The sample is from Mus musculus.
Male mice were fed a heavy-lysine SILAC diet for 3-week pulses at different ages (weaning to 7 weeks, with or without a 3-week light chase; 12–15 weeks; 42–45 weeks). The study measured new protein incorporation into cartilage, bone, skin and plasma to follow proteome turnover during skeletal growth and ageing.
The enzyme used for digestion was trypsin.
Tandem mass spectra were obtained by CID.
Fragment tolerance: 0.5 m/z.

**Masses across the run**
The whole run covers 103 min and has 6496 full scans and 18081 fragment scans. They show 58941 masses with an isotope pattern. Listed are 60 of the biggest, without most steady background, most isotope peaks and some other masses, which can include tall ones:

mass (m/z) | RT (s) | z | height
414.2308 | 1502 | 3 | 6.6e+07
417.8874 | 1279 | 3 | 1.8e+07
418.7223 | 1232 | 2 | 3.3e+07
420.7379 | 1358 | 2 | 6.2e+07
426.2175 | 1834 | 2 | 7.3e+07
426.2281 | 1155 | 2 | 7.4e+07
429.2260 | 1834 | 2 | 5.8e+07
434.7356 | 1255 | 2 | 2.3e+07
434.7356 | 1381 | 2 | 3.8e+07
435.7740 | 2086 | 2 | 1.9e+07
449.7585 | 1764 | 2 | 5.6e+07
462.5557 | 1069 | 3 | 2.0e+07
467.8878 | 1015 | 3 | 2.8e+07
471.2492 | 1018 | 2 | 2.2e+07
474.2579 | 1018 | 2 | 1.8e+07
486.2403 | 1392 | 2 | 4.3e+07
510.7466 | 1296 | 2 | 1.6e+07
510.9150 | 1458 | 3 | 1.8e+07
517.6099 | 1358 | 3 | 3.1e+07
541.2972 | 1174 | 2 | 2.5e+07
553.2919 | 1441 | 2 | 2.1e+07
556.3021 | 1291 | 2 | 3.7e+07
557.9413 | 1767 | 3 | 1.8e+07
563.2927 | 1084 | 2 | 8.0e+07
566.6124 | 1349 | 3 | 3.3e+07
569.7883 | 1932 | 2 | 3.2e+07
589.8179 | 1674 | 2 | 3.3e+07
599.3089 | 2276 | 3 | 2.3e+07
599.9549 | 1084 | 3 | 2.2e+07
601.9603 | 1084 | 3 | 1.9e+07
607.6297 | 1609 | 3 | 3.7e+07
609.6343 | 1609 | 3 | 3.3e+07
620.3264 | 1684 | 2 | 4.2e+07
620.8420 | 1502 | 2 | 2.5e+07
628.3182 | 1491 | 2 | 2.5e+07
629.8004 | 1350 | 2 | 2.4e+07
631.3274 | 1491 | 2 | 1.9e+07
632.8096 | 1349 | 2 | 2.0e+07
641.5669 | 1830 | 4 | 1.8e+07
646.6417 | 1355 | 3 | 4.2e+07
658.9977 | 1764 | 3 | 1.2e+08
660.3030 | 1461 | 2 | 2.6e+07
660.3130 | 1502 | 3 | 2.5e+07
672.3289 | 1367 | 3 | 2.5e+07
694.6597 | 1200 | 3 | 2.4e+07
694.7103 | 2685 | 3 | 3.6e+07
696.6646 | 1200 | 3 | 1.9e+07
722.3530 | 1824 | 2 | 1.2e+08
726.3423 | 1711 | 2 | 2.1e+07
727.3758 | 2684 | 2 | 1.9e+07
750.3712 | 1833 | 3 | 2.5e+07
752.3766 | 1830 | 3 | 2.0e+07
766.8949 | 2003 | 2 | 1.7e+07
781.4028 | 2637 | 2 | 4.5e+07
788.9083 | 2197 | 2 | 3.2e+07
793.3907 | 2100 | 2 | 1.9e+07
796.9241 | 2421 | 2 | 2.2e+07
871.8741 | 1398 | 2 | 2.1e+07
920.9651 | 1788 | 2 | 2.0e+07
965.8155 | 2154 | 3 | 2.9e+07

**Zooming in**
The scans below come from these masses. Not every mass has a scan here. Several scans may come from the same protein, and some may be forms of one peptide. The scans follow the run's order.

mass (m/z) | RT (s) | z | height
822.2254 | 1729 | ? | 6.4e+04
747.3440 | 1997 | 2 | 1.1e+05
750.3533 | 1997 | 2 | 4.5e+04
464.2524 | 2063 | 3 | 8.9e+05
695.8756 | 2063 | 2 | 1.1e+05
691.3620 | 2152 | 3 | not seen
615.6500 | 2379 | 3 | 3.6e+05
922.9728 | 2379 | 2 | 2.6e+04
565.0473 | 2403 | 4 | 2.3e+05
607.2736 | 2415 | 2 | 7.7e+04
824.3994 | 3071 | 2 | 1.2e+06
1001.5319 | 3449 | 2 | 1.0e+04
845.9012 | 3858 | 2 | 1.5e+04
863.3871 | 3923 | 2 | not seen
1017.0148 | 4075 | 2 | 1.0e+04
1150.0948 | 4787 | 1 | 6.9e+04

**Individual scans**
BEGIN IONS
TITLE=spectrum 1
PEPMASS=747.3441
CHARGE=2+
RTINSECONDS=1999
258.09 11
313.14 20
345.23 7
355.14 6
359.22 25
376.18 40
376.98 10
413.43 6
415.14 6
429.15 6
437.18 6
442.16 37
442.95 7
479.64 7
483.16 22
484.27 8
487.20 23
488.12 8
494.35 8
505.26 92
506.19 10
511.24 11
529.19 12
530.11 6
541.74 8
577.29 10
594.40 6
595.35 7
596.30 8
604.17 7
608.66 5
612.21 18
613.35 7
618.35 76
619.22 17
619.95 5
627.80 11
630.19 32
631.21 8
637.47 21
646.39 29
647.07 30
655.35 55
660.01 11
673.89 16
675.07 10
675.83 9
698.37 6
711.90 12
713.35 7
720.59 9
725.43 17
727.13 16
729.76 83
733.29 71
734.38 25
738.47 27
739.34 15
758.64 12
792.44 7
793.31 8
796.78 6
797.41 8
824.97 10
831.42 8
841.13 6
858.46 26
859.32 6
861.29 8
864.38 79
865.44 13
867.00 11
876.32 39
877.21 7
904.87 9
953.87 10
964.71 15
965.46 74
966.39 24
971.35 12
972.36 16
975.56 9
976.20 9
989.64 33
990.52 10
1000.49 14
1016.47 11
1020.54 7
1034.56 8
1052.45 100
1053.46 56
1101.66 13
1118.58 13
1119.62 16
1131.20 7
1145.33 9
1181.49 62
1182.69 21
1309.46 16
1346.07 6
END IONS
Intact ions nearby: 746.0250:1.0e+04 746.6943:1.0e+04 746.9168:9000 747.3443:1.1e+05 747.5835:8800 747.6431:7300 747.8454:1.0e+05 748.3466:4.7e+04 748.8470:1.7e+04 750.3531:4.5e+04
What it could be: {"LAQESTMDIENDK": 0.99}
From: Myosin-4 (Myh4, Q5SX39) (or a close relative)
Matched peaks: 1052.45 -> y(9)+, 505.26 -> y(4)+, 864.38 -> y(7)+, 618.35 -> y(5)+, 965.46 -> y(8)+, 733.29 -> y(6)+, 1181.49 -> y(10)+, 1053.46 -> y(9)+ 13C, 655.35 -> y(11)++, 376.18 -> y(3)+, 876.32 -> b(8)+, 442.16 -> b(4)+, 630.19 -> b(6)+, 738.47 -> prec-H2O++, 734.38 -> y(6)+ 13C, 966.39 -> y(8)+ 13C, 487.20 -> y(4)-H2O+, 1182.69 -> y(10)+ 13C, 313.14 -> b(3)+, 612.21 -> b(6)-H2O+, 619.22 -> y(5)+ 13C, 972.36 -> b(9)-NH3+, 1309.46 -> y(11)+, 865.44 -> y(7)+ 13C, 1118.58 -> b(10)+, 971.35 -> b(9)-H2O+, 529.19 -> b(5)+, 511.24 -> b(5)-H2O+, 506.19 -> y(4)+ 13C, 631.21 -> b(6)+ 13C, 1034.56 -> y(9)-H2O+, 877.21 -> b(8)+ 13C

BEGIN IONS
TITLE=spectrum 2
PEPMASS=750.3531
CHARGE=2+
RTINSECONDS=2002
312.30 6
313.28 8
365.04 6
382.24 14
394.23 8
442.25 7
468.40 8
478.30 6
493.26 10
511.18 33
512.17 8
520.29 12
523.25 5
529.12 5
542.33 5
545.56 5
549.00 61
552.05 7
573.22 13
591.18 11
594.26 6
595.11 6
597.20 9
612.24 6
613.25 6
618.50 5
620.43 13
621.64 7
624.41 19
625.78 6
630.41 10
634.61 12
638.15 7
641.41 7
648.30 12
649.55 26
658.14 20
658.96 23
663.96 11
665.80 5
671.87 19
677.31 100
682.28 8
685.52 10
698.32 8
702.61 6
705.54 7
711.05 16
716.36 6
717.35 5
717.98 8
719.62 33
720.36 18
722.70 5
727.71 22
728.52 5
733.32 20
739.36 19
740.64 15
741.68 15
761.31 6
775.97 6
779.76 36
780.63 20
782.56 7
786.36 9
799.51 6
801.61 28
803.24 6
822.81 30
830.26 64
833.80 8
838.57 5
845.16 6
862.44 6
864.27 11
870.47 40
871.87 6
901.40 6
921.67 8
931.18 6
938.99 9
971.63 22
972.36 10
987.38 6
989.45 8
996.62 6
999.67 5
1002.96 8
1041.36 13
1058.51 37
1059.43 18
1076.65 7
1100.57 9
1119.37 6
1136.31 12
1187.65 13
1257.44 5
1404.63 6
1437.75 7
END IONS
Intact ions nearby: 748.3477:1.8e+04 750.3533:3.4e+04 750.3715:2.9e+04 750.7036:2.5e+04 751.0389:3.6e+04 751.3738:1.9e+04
Relative to scan 1, the neutral mass is about 6.02 Da heavier. Shared peaks include that scan's b(3)+, b(4)+ and b(6)+. Moved by the same mass: scan 1's y(3)+ to 382.24, y(4)+ to 511.18, y(5)+ to 624.41, y(6)+ to 739.36, y(7)+ to 870.47.
What it could be: {"LAQESTMDIENDK(+6.02)": 0.99}
From: Myosin-4 (Myh4, Q5SX39) (or a close relative)
Matched peaks: 870.47 -> y(7)+, 1058.51 -> y(9)+, 511.18 -> y(4)+, 971.63 -> y(8)+ or b(9)-H2O+, 624.41 -> y(5)+, 739.36 -> y(6)+, 1059.43 -> y(9)+ 13C, 382.24 -> y(3)+, 1187.65 -> y(10)+, 630.41 -> b(6)+, 493.26 -> y(4)-H2O+, 1100.57 -> b(10)-H2O+, 512.17 -> y(4)+ 13C, 989.45 -> b(9)+, 313.28 -> b(3)+, 442.25 -> b(4)+, 761.31 -> b(7)+, 613.25 -> b(6)-NH3+

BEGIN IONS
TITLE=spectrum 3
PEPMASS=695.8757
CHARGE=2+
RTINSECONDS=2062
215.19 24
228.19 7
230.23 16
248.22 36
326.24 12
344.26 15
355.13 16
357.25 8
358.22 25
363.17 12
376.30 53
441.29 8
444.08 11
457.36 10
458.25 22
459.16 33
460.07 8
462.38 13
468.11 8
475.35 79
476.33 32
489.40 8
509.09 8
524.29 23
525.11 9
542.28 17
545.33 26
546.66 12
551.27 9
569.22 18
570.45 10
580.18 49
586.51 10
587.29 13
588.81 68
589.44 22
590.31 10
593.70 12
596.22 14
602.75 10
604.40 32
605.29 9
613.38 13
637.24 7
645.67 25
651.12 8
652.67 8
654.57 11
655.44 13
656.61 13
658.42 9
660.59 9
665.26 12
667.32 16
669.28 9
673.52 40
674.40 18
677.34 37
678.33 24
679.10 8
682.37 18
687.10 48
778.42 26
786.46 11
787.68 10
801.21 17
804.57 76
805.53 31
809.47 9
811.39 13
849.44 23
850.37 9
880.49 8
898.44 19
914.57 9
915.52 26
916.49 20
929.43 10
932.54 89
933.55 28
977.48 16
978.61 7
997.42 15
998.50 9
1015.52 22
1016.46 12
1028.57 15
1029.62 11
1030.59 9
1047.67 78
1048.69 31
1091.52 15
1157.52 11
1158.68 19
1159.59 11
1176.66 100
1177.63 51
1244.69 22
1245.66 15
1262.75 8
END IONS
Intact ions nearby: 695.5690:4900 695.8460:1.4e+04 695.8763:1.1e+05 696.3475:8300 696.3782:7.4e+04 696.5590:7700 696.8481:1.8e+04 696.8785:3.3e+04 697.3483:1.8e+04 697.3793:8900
What it could be: {"TLEDQLSEVKTK": 0.99}
From: Myosin-4 (Myh4, Q5SX39)
Matched peaks: 1176.66 -> y(10)+, 932.54 -> y(8)+, 475.35 -> y(4)+, 1047.67 -> y(9)+, 804.57 -> y(7)+, 588.81 -> y(10)++, 376.30 -> y(3)+, 1177.63 -> y(10)+ 13C, 687.10 -> prec-H2O++, 248.22 -> y(2)+, 459.16 -> b(4)+, 604.40 -> y(5)+, 476.33 -> y(4)+ 13C, 1048.69 -> y(9)+ 13C, 805.53 -> y(7)+ 13C, 933.55 -> y(8)+ 13C, 915.52 -> y(8)-NH3+, 215.19 -> b(2)+, 524.29 -> y(9)++, 1244.69 -> b(11)+, 1015.52 -> b(9)+, 898.44 -> b(8)-H2O+, 1158.68 -> y(10)-H2O+, 682.37 -> b(6)-H2O+, 569.22 -> b(5)-H2O+, 230.23 -> y(2)-H2O+, 344.26 -> b(3)+, 1245.66 -> b(11)+ 13C, 587.29 -> b(5)+, 1016.46 -> b(9)+ 13C, 326.24 -> b(3)-H2O+, 457.36 -> y(4)-H2O+, 914.57 -> y(8)-H2O+, 605.29 -> y(5)+ 13C, 460.07 -> b(4)+ 13C, 441.29 -> b(4)-H2O+

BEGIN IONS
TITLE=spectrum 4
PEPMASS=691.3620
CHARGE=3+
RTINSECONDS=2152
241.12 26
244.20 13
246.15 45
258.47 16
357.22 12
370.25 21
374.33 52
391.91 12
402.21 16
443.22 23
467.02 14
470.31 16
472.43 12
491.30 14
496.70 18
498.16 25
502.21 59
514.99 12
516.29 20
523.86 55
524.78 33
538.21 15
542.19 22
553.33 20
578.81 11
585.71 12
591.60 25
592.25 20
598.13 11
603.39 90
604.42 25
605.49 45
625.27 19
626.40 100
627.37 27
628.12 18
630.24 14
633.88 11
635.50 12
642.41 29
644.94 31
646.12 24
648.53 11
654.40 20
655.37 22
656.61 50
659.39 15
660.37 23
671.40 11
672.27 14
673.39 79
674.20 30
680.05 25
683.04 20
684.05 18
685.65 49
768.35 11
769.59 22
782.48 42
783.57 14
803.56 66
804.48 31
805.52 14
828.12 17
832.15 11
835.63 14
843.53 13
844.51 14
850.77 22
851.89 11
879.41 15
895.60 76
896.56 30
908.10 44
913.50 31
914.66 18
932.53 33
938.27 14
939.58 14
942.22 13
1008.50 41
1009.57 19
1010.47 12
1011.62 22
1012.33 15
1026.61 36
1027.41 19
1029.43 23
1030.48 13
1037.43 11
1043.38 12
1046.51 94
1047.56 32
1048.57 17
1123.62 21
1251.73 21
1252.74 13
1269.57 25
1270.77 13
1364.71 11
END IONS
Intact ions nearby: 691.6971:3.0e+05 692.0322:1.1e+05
What it could be: {"EEEQQRLINELSTQKAR": 0.99}
From: Myosin-4 (Myh4, Q5SX39)
Matched peaks: 1046.51 -> y(9)+, 603.39 -> y(5)+, 673.39 -> y(6)-NH3+, 803.56 -> y(7)+, 502.21 -> y(4)+, 523.86 -> y(9)++, 374.33 -> y(3)+, 685.65 -> prec-H2O+++, 605.49 -> y(15)+++, 246.15 -> y(2)+, 1026.61 -> b(8)+, 932.53 -> y(8)+, 1047.56 -> y(9)+ 13C, 913.50 -> b(7)+, 804.48 -> y(7)+ 13C, 674.20 -> y(6)-NH3+ 13C, 241.12 -> b(2)-H2O+, 1269.57 -> b(10)+, 604.42 -> y(5)+ 13C, 683.04 -> b(11)-H2O++, 516.29 -> b(4)+, 1027.41 -> b(8)+ 13C, 914.66 -> b(7)+ 13C, 467.02 -> y(8)++, 1270.77 -> b(10)+ 13C, 635.50 -> b(10)++, 357.22 -> y(3)-NH3+, 1364.71 -> b(11)-H2O+

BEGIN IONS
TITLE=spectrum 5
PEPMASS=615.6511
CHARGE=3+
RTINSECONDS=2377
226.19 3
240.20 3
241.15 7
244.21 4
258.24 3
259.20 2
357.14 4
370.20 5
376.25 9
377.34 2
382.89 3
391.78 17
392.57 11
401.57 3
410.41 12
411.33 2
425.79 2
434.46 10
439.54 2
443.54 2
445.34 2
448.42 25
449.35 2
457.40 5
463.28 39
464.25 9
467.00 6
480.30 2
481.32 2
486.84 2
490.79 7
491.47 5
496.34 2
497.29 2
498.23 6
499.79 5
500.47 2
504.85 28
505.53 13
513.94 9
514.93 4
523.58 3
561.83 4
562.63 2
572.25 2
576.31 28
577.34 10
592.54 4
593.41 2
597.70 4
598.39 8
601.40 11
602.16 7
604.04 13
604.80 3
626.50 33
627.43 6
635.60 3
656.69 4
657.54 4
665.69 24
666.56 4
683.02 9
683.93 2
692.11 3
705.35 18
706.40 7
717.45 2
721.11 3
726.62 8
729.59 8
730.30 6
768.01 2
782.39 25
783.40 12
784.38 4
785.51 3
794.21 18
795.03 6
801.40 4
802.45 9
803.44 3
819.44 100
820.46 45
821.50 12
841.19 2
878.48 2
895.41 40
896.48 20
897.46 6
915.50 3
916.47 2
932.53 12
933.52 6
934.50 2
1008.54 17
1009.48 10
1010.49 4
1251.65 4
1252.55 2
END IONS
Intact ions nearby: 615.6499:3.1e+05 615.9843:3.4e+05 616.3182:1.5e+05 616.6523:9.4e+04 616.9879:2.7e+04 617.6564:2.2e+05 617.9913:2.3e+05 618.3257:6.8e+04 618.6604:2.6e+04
Against scan 4, the neutral mass is about 227.13 Da lighter. Shifted by that mass, divided by the ion's charge: scan 4's y(5)+ to 376.25 (y(3)+ here), y(7)+ to 576.31 (y(5)+ here), y(8)+ to 705.35 (y(6)+ here), y(9)+ to 819.44 (y(7)+ here), y(9)++ to 410.41 (y(7)++ here).
What it could be: {"EEEQQRLINELSTQK": 0.99}
From: Myosin-4 (Myh4, Q5SX39)
Matched peaks: 819.44 -> y(7)+, 820.46 -> y(7)+ 13C, 895.41 -> b(7)-H2O+, 463.28 -> y(4)+, 626.50 -> b(10)-H2O++, 576.31 -> y(5)+, 504.85 -> b(8)-H2O++, 782.39 -> b(6)-H2O+, 448.42 -> b(7)-H2O++, 665.69 -> y(11)++, 896.48 -> b(7)-H2O+ 13C, 705.35 -> y(6)+, 794.21 -> y(13)++, 1008.54 -> b(8)-H2O+, 410.41 -> y(7)++, 932.53 -> y(8)+, 601.40 -> y(10)++, 1009.48 -> b(8)-H2O+ 13C, 577.34 -> y(5)+ 13C, 513.94 -> b(8)++, 802.45 -> y(7)-NH3+, 683.02 -> b(11)-H2O++, 376.25 -> y(3)+, 464.25 -> y(4)+ 13C, 729.59 -> y(12)++, 726.62 -> b(12)-H2O++, 241.15 -> b(2)-H2O+, 706.40 -> y(6)+ 13C, 498.23 -> b(4)-H2O+, 933.52 -> y(8)+ 13C, 457.40 -> b(7)++, 1251.65 -> b(10)-H2O+, 803.44 -> y(7)-NH3+ 13C, 1252.55 -> b(10)-H2O+ 13C, 377.34 -> y(3)+ 13C

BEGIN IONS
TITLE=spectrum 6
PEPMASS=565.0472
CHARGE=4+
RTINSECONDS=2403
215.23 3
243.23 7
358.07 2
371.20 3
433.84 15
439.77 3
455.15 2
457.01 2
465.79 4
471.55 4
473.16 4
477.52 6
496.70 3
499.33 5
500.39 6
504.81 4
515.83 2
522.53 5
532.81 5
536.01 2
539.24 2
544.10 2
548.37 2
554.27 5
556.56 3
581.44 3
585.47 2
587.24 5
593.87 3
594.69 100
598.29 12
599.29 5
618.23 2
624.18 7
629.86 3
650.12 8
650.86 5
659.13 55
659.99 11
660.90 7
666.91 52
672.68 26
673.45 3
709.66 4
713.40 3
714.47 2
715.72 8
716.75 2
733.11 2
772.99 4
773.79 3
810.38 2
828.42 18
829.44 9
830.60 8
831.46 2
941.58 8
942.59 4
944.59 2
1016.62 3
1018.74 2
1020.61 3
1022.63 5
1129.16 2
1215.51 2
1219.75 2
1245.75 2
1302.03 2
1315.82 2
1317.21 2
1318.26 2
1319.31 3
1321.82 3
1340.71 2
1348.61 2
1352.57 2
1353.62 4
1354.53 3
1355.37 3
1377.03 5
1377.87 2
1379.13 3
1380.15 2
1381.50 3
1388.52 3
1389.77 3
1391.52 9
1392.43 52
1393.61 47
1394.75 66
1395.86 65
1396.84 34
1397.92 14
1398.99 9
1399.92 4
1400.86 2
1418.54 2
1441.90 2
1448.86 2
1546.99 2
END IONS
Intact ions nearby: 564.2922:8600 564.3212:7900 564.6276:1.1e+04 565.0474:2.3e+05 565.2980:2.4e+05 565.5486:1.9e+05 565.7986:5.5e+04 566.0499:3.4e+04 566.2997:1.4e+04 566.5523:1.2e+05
What it could be: {"LEQQVDDLEGSLEQEKKLR": 0.50, "LEQQVDDLEGSLEQEKKIR": 0.50}
Mass alone cannot separate the I and L versions.
From: Myosin-4 (Myh4, Q5SX39) (or a close relative)
Matched peaks, taking the likeliest candidate: 594.69 -> y(10)++, 659.13 -> y(11)++, 672.68 -> y(17)+++, 828.42 -> b(7)+, 433.84 -> y(11)-H2O+++, 598.29 -> b(5)+, 829.44 -> b(7)+ 13C, 941.58 -> b(8)+, 243.23 -> b(2)+, 599.29 -> b(5)+ 13C, 499.33 -> b(4)+, 772.99 -> y(13)++, 942.59 -> b(8)+ 13C, 215.23 -> a(2)+, 713.40 -> b(6)+, 371.20 -> b(3)+, 810.38 -> b(7)-H2O+

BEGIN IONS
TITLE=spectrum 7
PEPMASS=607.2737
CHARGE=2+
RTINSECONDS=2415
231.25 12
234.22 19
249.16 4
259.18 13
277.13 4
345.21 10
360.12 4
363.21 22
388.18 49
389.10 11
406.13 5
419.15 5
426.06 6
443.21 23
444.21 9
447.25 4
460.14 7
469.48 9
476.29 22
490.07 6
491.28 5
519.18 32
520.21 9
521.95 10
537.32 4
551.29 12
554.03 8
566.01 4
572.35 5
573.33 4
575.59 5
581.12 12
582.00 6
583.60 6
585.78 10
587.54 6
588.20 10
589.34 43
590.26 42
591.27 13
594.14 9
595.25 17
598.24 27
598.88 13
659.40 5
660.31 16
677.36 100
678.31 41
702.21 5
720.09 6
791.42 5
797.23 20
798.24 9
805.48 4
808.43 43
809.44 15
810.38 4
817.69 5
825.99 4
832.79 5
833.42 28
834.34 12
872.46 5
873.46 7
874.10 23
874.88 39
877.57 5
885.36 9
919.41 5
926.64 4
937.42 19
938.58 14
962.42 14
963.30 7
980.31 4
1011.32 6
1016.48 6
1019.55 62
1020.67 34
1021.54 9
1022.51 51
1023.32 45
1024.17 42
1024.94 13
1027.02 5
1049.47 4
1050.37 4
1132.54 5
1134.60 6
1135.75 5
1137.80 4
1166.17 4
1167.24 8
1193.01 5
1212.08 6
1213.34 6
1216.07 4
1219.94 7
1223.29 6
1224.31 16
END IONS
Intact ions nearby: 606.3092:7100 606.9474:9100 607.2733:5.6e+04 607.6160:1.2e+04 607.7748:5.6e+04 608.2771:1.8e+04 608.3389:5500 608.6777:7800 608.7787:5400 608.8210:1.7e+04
What it could be: {"EFEMSNLQ(+0.98)SK": 0.99}
From: Myosin-4 (Myh4, Q5SX39) (or a close relative)
Matched peaks: 677.36 -> y(6)+, 388.18 -> b(3)-H2O+, 808.43 -> y(7)+, 678.31 -> y(6)+ 13C, 519.18 -> b(4)-H2O+, 833.42 -> b(7)-H2O+, 598.24 -> prec-H2O++, 363.21 -> y(3)+, 476.29 -> y(4)+, 234.22 -> y(2)+, 937.42 -> y(8)+, 660.31 -> y(6)-NH3+, 809.44 -> y(7)+ 13C, 962.42 -> b(8)-H2O+, 938.58 -> y(8)+ 13C, 259.18 -> b(2)-H2O+, 389.10 -> b(3)-H2O+ 13C, 345.21 -> y(3)-H2O+, 469.48 -> y(8)++, 520.21 -> b(4)-H2O+ 13C, 572.35 -> y(5)-H2O+, 659.40 -> y(6)-H2O+, 406.13 -> b(3)+, 791.42 -> y(7)-NH3+, 919.41 -> y(8)-H2O+, 277.13 -> b(2)+, 249.16 -> a(2)+, 1049.47 -> b(9)-H2O+, 537.32 -> b(4)+

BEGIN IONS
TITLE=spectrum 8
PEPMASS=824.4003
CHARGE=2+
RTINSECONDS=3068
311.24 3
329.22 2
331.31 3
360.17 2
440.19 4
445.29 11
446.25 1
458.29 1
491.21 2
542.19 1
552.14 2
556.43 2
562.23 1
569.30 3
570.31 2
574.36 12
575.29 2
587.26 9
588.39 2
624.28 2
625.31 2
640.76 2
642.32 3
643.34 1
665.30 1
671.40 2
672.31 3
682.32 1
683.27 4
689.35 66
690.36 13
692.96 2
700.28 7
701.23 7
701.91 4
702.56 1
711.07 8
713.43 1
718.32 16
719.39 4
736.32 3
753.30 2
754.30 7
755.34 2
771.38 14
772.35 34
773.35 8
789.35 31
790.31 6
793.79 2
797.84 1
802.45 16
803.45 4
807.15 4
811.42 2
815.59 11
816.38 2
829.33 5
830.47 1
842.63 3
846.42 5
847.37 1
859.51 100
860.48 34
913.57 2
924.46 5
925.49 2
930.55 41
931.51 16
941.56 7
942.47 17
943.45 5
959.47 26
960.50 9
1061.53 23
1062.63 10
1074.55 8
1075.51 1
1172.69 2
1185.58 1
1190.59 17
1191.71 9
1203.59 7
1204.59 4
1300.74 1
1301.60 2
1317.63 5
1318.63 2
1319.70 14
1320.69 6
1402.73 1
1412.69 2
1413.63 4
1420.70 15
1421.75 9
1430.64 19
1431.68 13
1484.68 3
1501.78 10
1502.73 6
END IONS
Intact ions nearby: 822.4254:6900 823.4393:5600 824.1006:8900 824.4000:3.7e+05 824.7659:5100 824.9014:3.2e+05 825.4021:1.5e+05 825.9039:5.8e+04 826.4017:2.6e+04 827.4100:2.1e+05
What it could be: {"NLTEEMAGLDENIAK": 0.99}
From: Myosin-4 (Myh4, Q5SX39) (or a close relative)
Matched peaks: 859.51 -> y(8)+, 689.35 -> y(6)+, 930.55 -> y(9)+, 860.48 -> y(8)+ 13C, 772.35 -> b(7)-NH3+, 789.35 -> b(7)+, 959.47 -> b(9)+, 1061.53 -> y(10)+, 1430.64 -> b(13)+, 1190.59 -> y(11)+, 942.47 -> b(9)-NH3+, 802.45 -> y(7)+, 931.51 -> y(9)+ 13C, 718.32 -> b(6)+, 1420.70 -> y(13)+, 1319.70 -> y(12)+, 771.38 -> b(7)-H2O+, 1431.68 -> b(13)+ 13C, 574.36 -> y(5)+, 445.29 -> y(4)+, 815.59 -> prec-H2O++, 1501.78 -> b(14)+, 1062.63 -> y(10)+ 13C, 1421.75 -> y(13)+ 13C, 1191.71 -> y(11)+ 13C, 587.26 -> b(5)+, 960.50 -> b(9)+ 13C, 1074.55 -> b(10)+, 711.07 -> y(13)++, 773.35 -> b(7)-NH3+ 13C, 1203.59 -> b(11)+, 941.56 -> b(9)-H2O+, 700.28 -> b(6)-H2O+, 1320.69 -> y(12)+ 13C, 790.31 -> b(7)+ 13C, 1502.73 -> b(14)+ 13C, 943.45 -> b(9)-NH3+ 13C, 829.33 -> b(8)-NH3+, 846.42 -> b(8)+, 1317.63 -> b(12)+, 1413.63 -> b(13)-NH3+, 440.19 -> b(4)-H2O+, 719.39 -> b(6)+ 13C, 1204.59 -> b(11)+ 13C, 803.45 -> y(7)+ 13C, 331.31 -> y(3)+, 569.30 -> b(5)-H2O+, 672.31 -> y(6)-NH3+, 311.24 -> b(3)-H2O+, 1484.68 -> b(14)-NH3+, 588.39 -> b(5)+ 13C, 1318.63 -> b(12)+ 13C, 329.22 -> b(3)+, 671.40 -> y(6)-H2O+, 575.29 -> y(5)+ 13C, 446.25 -> y(4)+ 13C, 830.47 -> b(8)-NH3+ 13C, 1075.51 -> b(10)+ 13C, 847.37 -> b(8)+ 13C

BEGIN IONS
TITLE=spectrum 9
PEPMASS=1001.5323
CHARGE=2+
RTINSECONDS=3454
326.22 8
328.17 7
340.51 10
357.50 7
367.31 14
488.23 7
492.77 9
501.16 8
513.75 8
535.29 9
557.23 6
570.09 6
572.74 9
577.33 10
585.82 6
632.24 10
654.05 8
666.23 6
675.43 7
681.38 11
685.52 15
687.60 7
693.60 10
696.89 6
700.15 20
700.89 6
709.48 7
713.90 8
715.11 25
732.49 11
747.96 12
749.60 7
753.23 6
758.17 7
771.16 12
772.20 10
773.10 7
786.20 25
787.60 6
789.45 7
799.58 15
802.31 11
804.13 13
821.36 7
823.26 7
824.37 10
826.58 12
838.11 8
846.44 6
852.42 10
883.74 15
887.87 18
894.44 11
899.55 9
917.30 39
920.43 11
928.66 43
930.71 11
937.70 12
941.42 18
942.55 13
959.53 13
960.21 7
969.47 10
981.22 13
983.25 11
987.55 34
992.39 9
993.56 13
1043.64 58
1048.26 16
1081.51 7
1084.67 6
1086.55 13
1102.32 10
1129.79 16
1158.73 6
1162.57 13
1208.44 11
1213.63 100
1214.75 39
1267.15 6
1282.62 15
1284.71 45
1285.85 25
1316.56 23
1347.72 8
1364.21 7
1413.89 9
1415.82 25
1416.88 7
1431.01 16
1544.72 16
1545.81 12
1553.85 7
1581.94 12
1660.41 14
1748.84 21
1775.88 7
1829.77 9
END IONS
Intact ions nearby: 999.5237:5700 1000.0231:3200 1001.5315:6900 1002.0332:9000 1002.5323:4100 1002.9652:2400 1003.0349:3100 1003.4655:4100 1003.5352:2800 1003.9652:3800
Compared with scan 8, this peptide measures about 354.26 Da heavier. Shared peaks include scan 8's b(7)+, b(8)+ and b(9)+. Moved by the same mass: scan 8's y(3)+ to 685.52 (y(6)+ here), y(4)+ to 799.58 (y(7)+ here), y(5)+ to 928.66 (y(8)+ here), y(6)+ to 1043.64 (y(9)+ here), y(8)+ to 1213.63 (y(11)+ here).
What it could be: {"NLTEEMAGLDENIAK(+6.02)LTK(+6.02)": 0.99}
From: Myosin-4 (Myh4, Q5SX39) (or a close relative)
Matched peaks: 1213.63 -> y(11)+, 1043.64 -> y(9)+, 1284.71 -> y(12)+, 928.66 -> y(8)+, 1214.75 -> y(11)+ 13C, 1285.85 -> y(12)+ 13C, 1415.82 -> y(13)+, 1748.84 -> b(16)+, 941.42 -> b(9)-H2O+, 1544.72 -> y(14)+, 799.58 -> y(7)+, 685.52 -> y(6)+, 367.31 -> y(3)+, 959.53 -> b(9)+, 942.55 -> b(9)-H2O+ 13C, 1545.81 -> y(14)+ 13C, 771.16 -> b(7)-H2O+, 992.39 -> prec-H2O++, 501.16 -> y(4)+, 789.45 -> b(7)+, 1416.88 -> y(13)+ 13C, 846.44 -> b(8)+

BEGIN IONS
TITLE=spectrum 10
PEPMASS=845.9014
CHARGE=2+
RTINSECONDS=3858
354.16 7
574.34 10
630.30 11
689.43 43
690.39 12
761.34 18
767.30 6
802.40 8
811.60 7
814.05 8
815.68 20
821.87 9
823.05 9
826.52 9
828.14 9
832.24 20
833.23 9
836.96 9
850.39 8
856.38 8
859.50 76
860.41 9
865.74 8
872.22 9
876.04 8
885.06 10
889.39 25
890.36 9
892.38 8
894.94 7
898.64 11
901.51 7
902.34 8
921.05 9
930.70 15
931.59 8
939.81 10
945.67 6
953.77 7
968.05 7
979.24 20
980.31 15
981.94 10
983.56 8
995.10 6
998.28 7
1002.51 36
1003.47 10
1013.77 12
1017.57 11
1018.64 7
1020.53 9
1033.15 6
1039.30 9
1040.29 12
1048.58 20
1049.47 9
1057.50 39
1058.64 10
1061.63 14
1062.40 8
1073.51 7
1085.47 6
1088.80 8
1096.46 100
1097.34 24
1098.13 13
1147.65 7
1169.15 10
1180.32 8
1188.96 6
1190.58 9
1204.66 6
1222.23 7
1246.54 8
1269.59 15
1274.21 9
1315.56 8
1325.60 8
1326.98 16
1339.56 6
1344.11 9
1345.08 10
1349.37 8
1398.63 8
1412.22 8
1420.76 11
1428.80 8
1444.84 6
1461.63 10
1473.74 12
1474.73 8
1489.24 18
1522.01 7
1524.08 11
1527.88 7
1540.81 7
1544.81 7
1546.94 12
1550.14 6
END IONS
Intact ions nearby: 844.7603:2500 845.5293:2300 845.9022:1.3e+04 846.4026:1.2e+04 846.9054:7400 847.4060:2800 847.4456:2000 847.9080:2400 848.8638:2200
Against scan 8, this peptide measures about 43.00 Da heavier. Shared peaks include scan 8's y(5)+, y(6)+, y(7)+, y(8)+, y(10)+, y(11)+ and y(13)+. Moved by the same mass: scan 8's b(5)+ to 630.30, b(6)+ to 761.34, b(8)+ to 889.39, b(9)+ to 1002.51, b(11)+ to 1246.54.
What it could be: {"(+43.01)-NLTEEMAGLDENIAK": 0.90}
From: Myosin-4 (Myh4, Q5SX39) (or a close relative)
Matched peaks: 859.50 -> y(8)+, 689.43 -> y(6)+, 1002.51 -> b(9)+, 889.39 -> b(8)+, 761.34 -> b(6)+, 1061.63 -> y(10)+, 1473.74 -> b(13)+, 690.39 -> y(6)+ 13C, 630.30 -> b(5)+, 1420.76 -> y(13)+, 574.34 -> y(5)+, 1003.47 -> b(9)+ 13C, 860.41 -> y(8)+ 13C, 836.96 -> prec-H2O++, 1190.58 -> y(11)+, 890.36 -> b(8)+ 13C, 1474.73 -> b(13)+ 13C, 802.40 -> y(7)+, 1246.54 -> b(11)+, 1544.81 -> b(14)+, 354.16 -> b(3)-H2O+

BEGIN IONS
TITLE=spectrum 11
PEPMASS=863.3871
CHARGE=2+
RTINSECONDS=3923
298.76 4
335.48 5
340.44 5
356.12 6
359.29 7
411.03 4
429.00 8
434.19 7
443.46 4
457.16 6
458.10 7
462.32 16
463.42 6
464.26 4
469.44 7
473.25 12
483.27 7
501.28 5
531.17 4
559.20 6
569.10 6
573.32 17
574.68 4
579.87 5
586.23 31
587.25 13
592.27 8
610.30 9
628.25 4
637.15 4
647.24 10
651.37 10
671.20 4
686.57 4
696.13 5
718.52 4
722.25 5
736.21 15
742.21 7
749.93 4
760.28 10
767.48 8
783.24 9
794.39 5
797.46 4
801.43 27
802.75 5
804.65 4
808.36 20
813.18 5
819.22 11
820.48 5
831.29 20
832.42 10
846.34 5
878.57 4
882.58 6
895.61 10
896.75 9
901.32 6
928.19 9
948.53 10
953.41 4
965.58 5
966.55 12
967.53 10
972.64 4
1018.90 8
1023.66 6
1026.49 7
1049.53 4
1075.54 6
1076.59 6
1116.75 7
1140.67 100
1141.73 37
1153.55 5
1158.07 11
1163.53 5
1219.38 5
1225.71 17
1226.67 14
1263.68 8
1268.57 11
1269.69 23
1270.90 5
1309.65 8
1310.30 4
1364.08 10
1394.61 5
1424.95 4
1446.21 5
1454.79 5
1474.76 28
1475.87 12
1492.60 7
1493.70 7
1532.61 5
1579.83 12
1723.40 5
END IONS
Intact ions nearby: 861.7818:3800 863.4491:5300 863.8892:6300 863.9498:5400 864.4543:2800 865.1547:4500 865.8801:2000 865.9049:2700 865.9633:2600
What it could be: {"(+43.01)-MEIDDLASNMETVSK": 0.80}
From: Myosin-4 (Myh4, Q5SX39), if the peptide is right
Matched peaks: 1474.76 -> b(13)-H2O+, 808.36 -> y(7)+, 831.29 -> b(7)+, 1579.83 -> b(14)+, 966.55 -> y(9)+, 1475.87 -> b(13)-H2O+ 13C, 895.61 -> y(8)+, 647.24 -> b(5)+, 832.42 -> b(7)+ 13C, 760.28 -> b(6)+, 948.53 -> y(9)-H2O+, 767.48 -> y(14)-H2O++, 1309.65 -> y(12)+, 1493.70 -> b(13)+ 13C, 434.19 -> y(4)+, 1492.60 -> b(13)+, 742.21 -> b(6)-H2O+, 1163.53 -> b(10)+

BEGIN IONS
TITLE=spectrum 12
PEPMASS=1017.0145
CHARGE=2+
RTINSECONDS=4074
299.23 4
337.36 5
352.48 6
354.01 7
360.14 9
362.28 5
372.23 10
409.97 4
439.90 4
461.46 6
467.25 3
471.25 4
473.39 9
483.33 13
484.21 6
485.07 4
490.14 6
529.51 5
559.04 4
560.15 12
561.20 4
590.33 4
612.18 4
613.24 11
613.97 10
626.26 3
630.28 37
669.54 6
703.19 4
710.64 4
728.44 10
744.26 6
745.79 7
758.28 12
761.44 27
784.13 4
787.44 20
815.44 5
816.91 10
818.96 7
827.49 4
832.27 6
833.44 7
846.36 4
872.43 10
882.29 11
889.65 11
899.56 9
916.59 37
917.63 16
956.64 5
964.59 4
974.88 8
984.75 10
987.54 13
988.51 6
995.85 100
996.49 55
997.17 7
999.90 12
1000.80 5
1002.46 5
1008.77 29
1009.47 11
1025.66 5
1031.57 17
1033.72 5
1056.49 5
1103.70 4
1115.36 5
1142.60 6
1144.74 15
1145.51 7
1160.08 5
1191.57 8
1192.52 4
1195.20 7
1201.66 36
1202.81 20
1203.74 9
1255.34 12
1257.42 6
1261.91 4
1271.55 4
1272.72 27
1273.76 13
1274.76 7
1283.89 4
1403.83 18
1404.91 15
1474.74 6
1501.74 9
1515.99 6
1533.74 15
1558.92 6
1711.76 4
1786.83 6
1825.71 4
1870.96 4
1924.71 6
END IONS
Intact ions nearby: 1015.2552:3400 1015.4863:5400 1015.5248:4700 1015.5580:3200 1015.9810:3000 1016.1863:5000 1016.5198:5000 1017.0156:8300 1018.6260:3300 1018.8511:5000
Compared with scan 10, this peptide measures about 342.23 Da heavier. Recurring here: that scan's b(5)+, b(6)+, b(8)+ and b(9)+. Moved by the same mass: that scan's y(5)+ to 916.59 (y(8)+ here), y(6)+ to 1031.57 (y(9)+ here), y(7)+ to 1144.74 (y(10)+ here), y(8)+ to 1201.66 (y(11)+ here), y(10)+ to 1403.83 (y(13)+ here).
What it could be: {"(+43.01)-NLTEEMAGLDENIAKLTK": 0.80}
From: Myosin-4 (Myh4, Q5SX39) (or a close relative), if the peptide is right
Matched peaks: 916.59 -> y(8)+, 630.28 -> b(5)+, 1201.66 -> y(11)+, 761.44 -> b(6)+, 1272.72 -> y(12)+, 787.44 -> y(7)+, 1202.81 -> y(11)+ 13C, 1403.83 -> y(13)+, 1031.57 -> y(9)+, 917.63 -> y(8)+ 13C, 1144.74 -> y(10)+, 1404.91 -> y(13)+ 13C, 483.33 -> b(4)-H2O+, 1273.76 -> y(12)+ 13C, 560.15 -> y(5)+, 613.24 -> b(5)-NH3+, 889.65 -> b(8)+, 882.29 -> y(16)++, 872.43 -> b(8)-NH3+, 372.23 -> b(3)+, 473.39 -> a(4)+, 899.56 -> y(8)-NH3+, 744.26 -> b(6)-NH3+, 832.27 -> b(7)+, 815.44 -> b(7)-NH3+, 1002.46 -> b(9)+, 561.20 -> y(5)+ 13C, 471.25 -> y(4)-H2O+, 612.18 -> b(5)-H2O+

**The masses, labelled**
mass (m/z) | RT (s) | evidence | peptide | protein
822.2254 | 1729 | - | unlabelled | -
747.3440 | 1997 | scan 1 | LAQESTMDIENDK | Myh4 (or a close relative)
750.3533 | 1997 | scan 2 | LAQESTMDIENDK(+6.02) | Myh4 (or a close relative)
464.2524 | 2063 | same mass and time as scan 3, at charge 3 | TLEDQLSEVKTK | Myh4
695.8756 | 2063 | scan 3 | TLEDQLSEVKTK | Myh4
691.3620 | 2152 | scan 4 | EEEQQRLINELSTQKAR | Myh4
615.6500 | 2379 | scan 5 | EEEQQRLINELSTQK | Myh4
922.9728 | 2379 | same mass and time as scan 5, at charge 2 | EEEQQRLINELSTQK | Myh4
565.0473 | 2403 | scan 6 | LEQQVDDLEGSLEQEKKLR (I or L uncertain) | Myh4 (or a close relative)
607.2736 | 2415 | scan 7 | EFEMSNLQ(+0.98)SK | Myh4 (or a close relative)
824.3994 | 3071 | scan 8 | NLTEEMAGLDENIAK | Myh4 (or a close relative)
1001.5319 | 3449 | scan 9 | NLTEEMAGLDENIAK(+6.02)LTK(+6.02) | Myh4 (or a close relative)
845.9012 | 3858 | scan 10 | (+43.01)-NLTEEMAGLDENIAK | Myh4 (or a close relative)
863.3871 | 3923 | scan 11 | (+43.01)-MEIDDLASNMETVSK (uncertain) | Myh4, if the peptide is right
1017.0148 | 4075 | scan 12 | (+43.01)-NLTEEMAGLDENIAKLTK (uncertain) | Myh4 (or a close relative), if the peptide is right
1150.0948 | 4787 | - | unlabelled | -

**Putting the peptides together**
- Scans 1, 2, 3, 4, 5, 6, 7, 8, 9 and 10: 8 peptides of Myosin-4 (Myh4, Q5SX39). These scans cover residues 981-998, 1031-1049, 1065-1077, 1088-1097 and 1255-1283 of its 1939 residues. 5 of the peptides could also come from a close relative. Scans 11 and 12 may belong here too.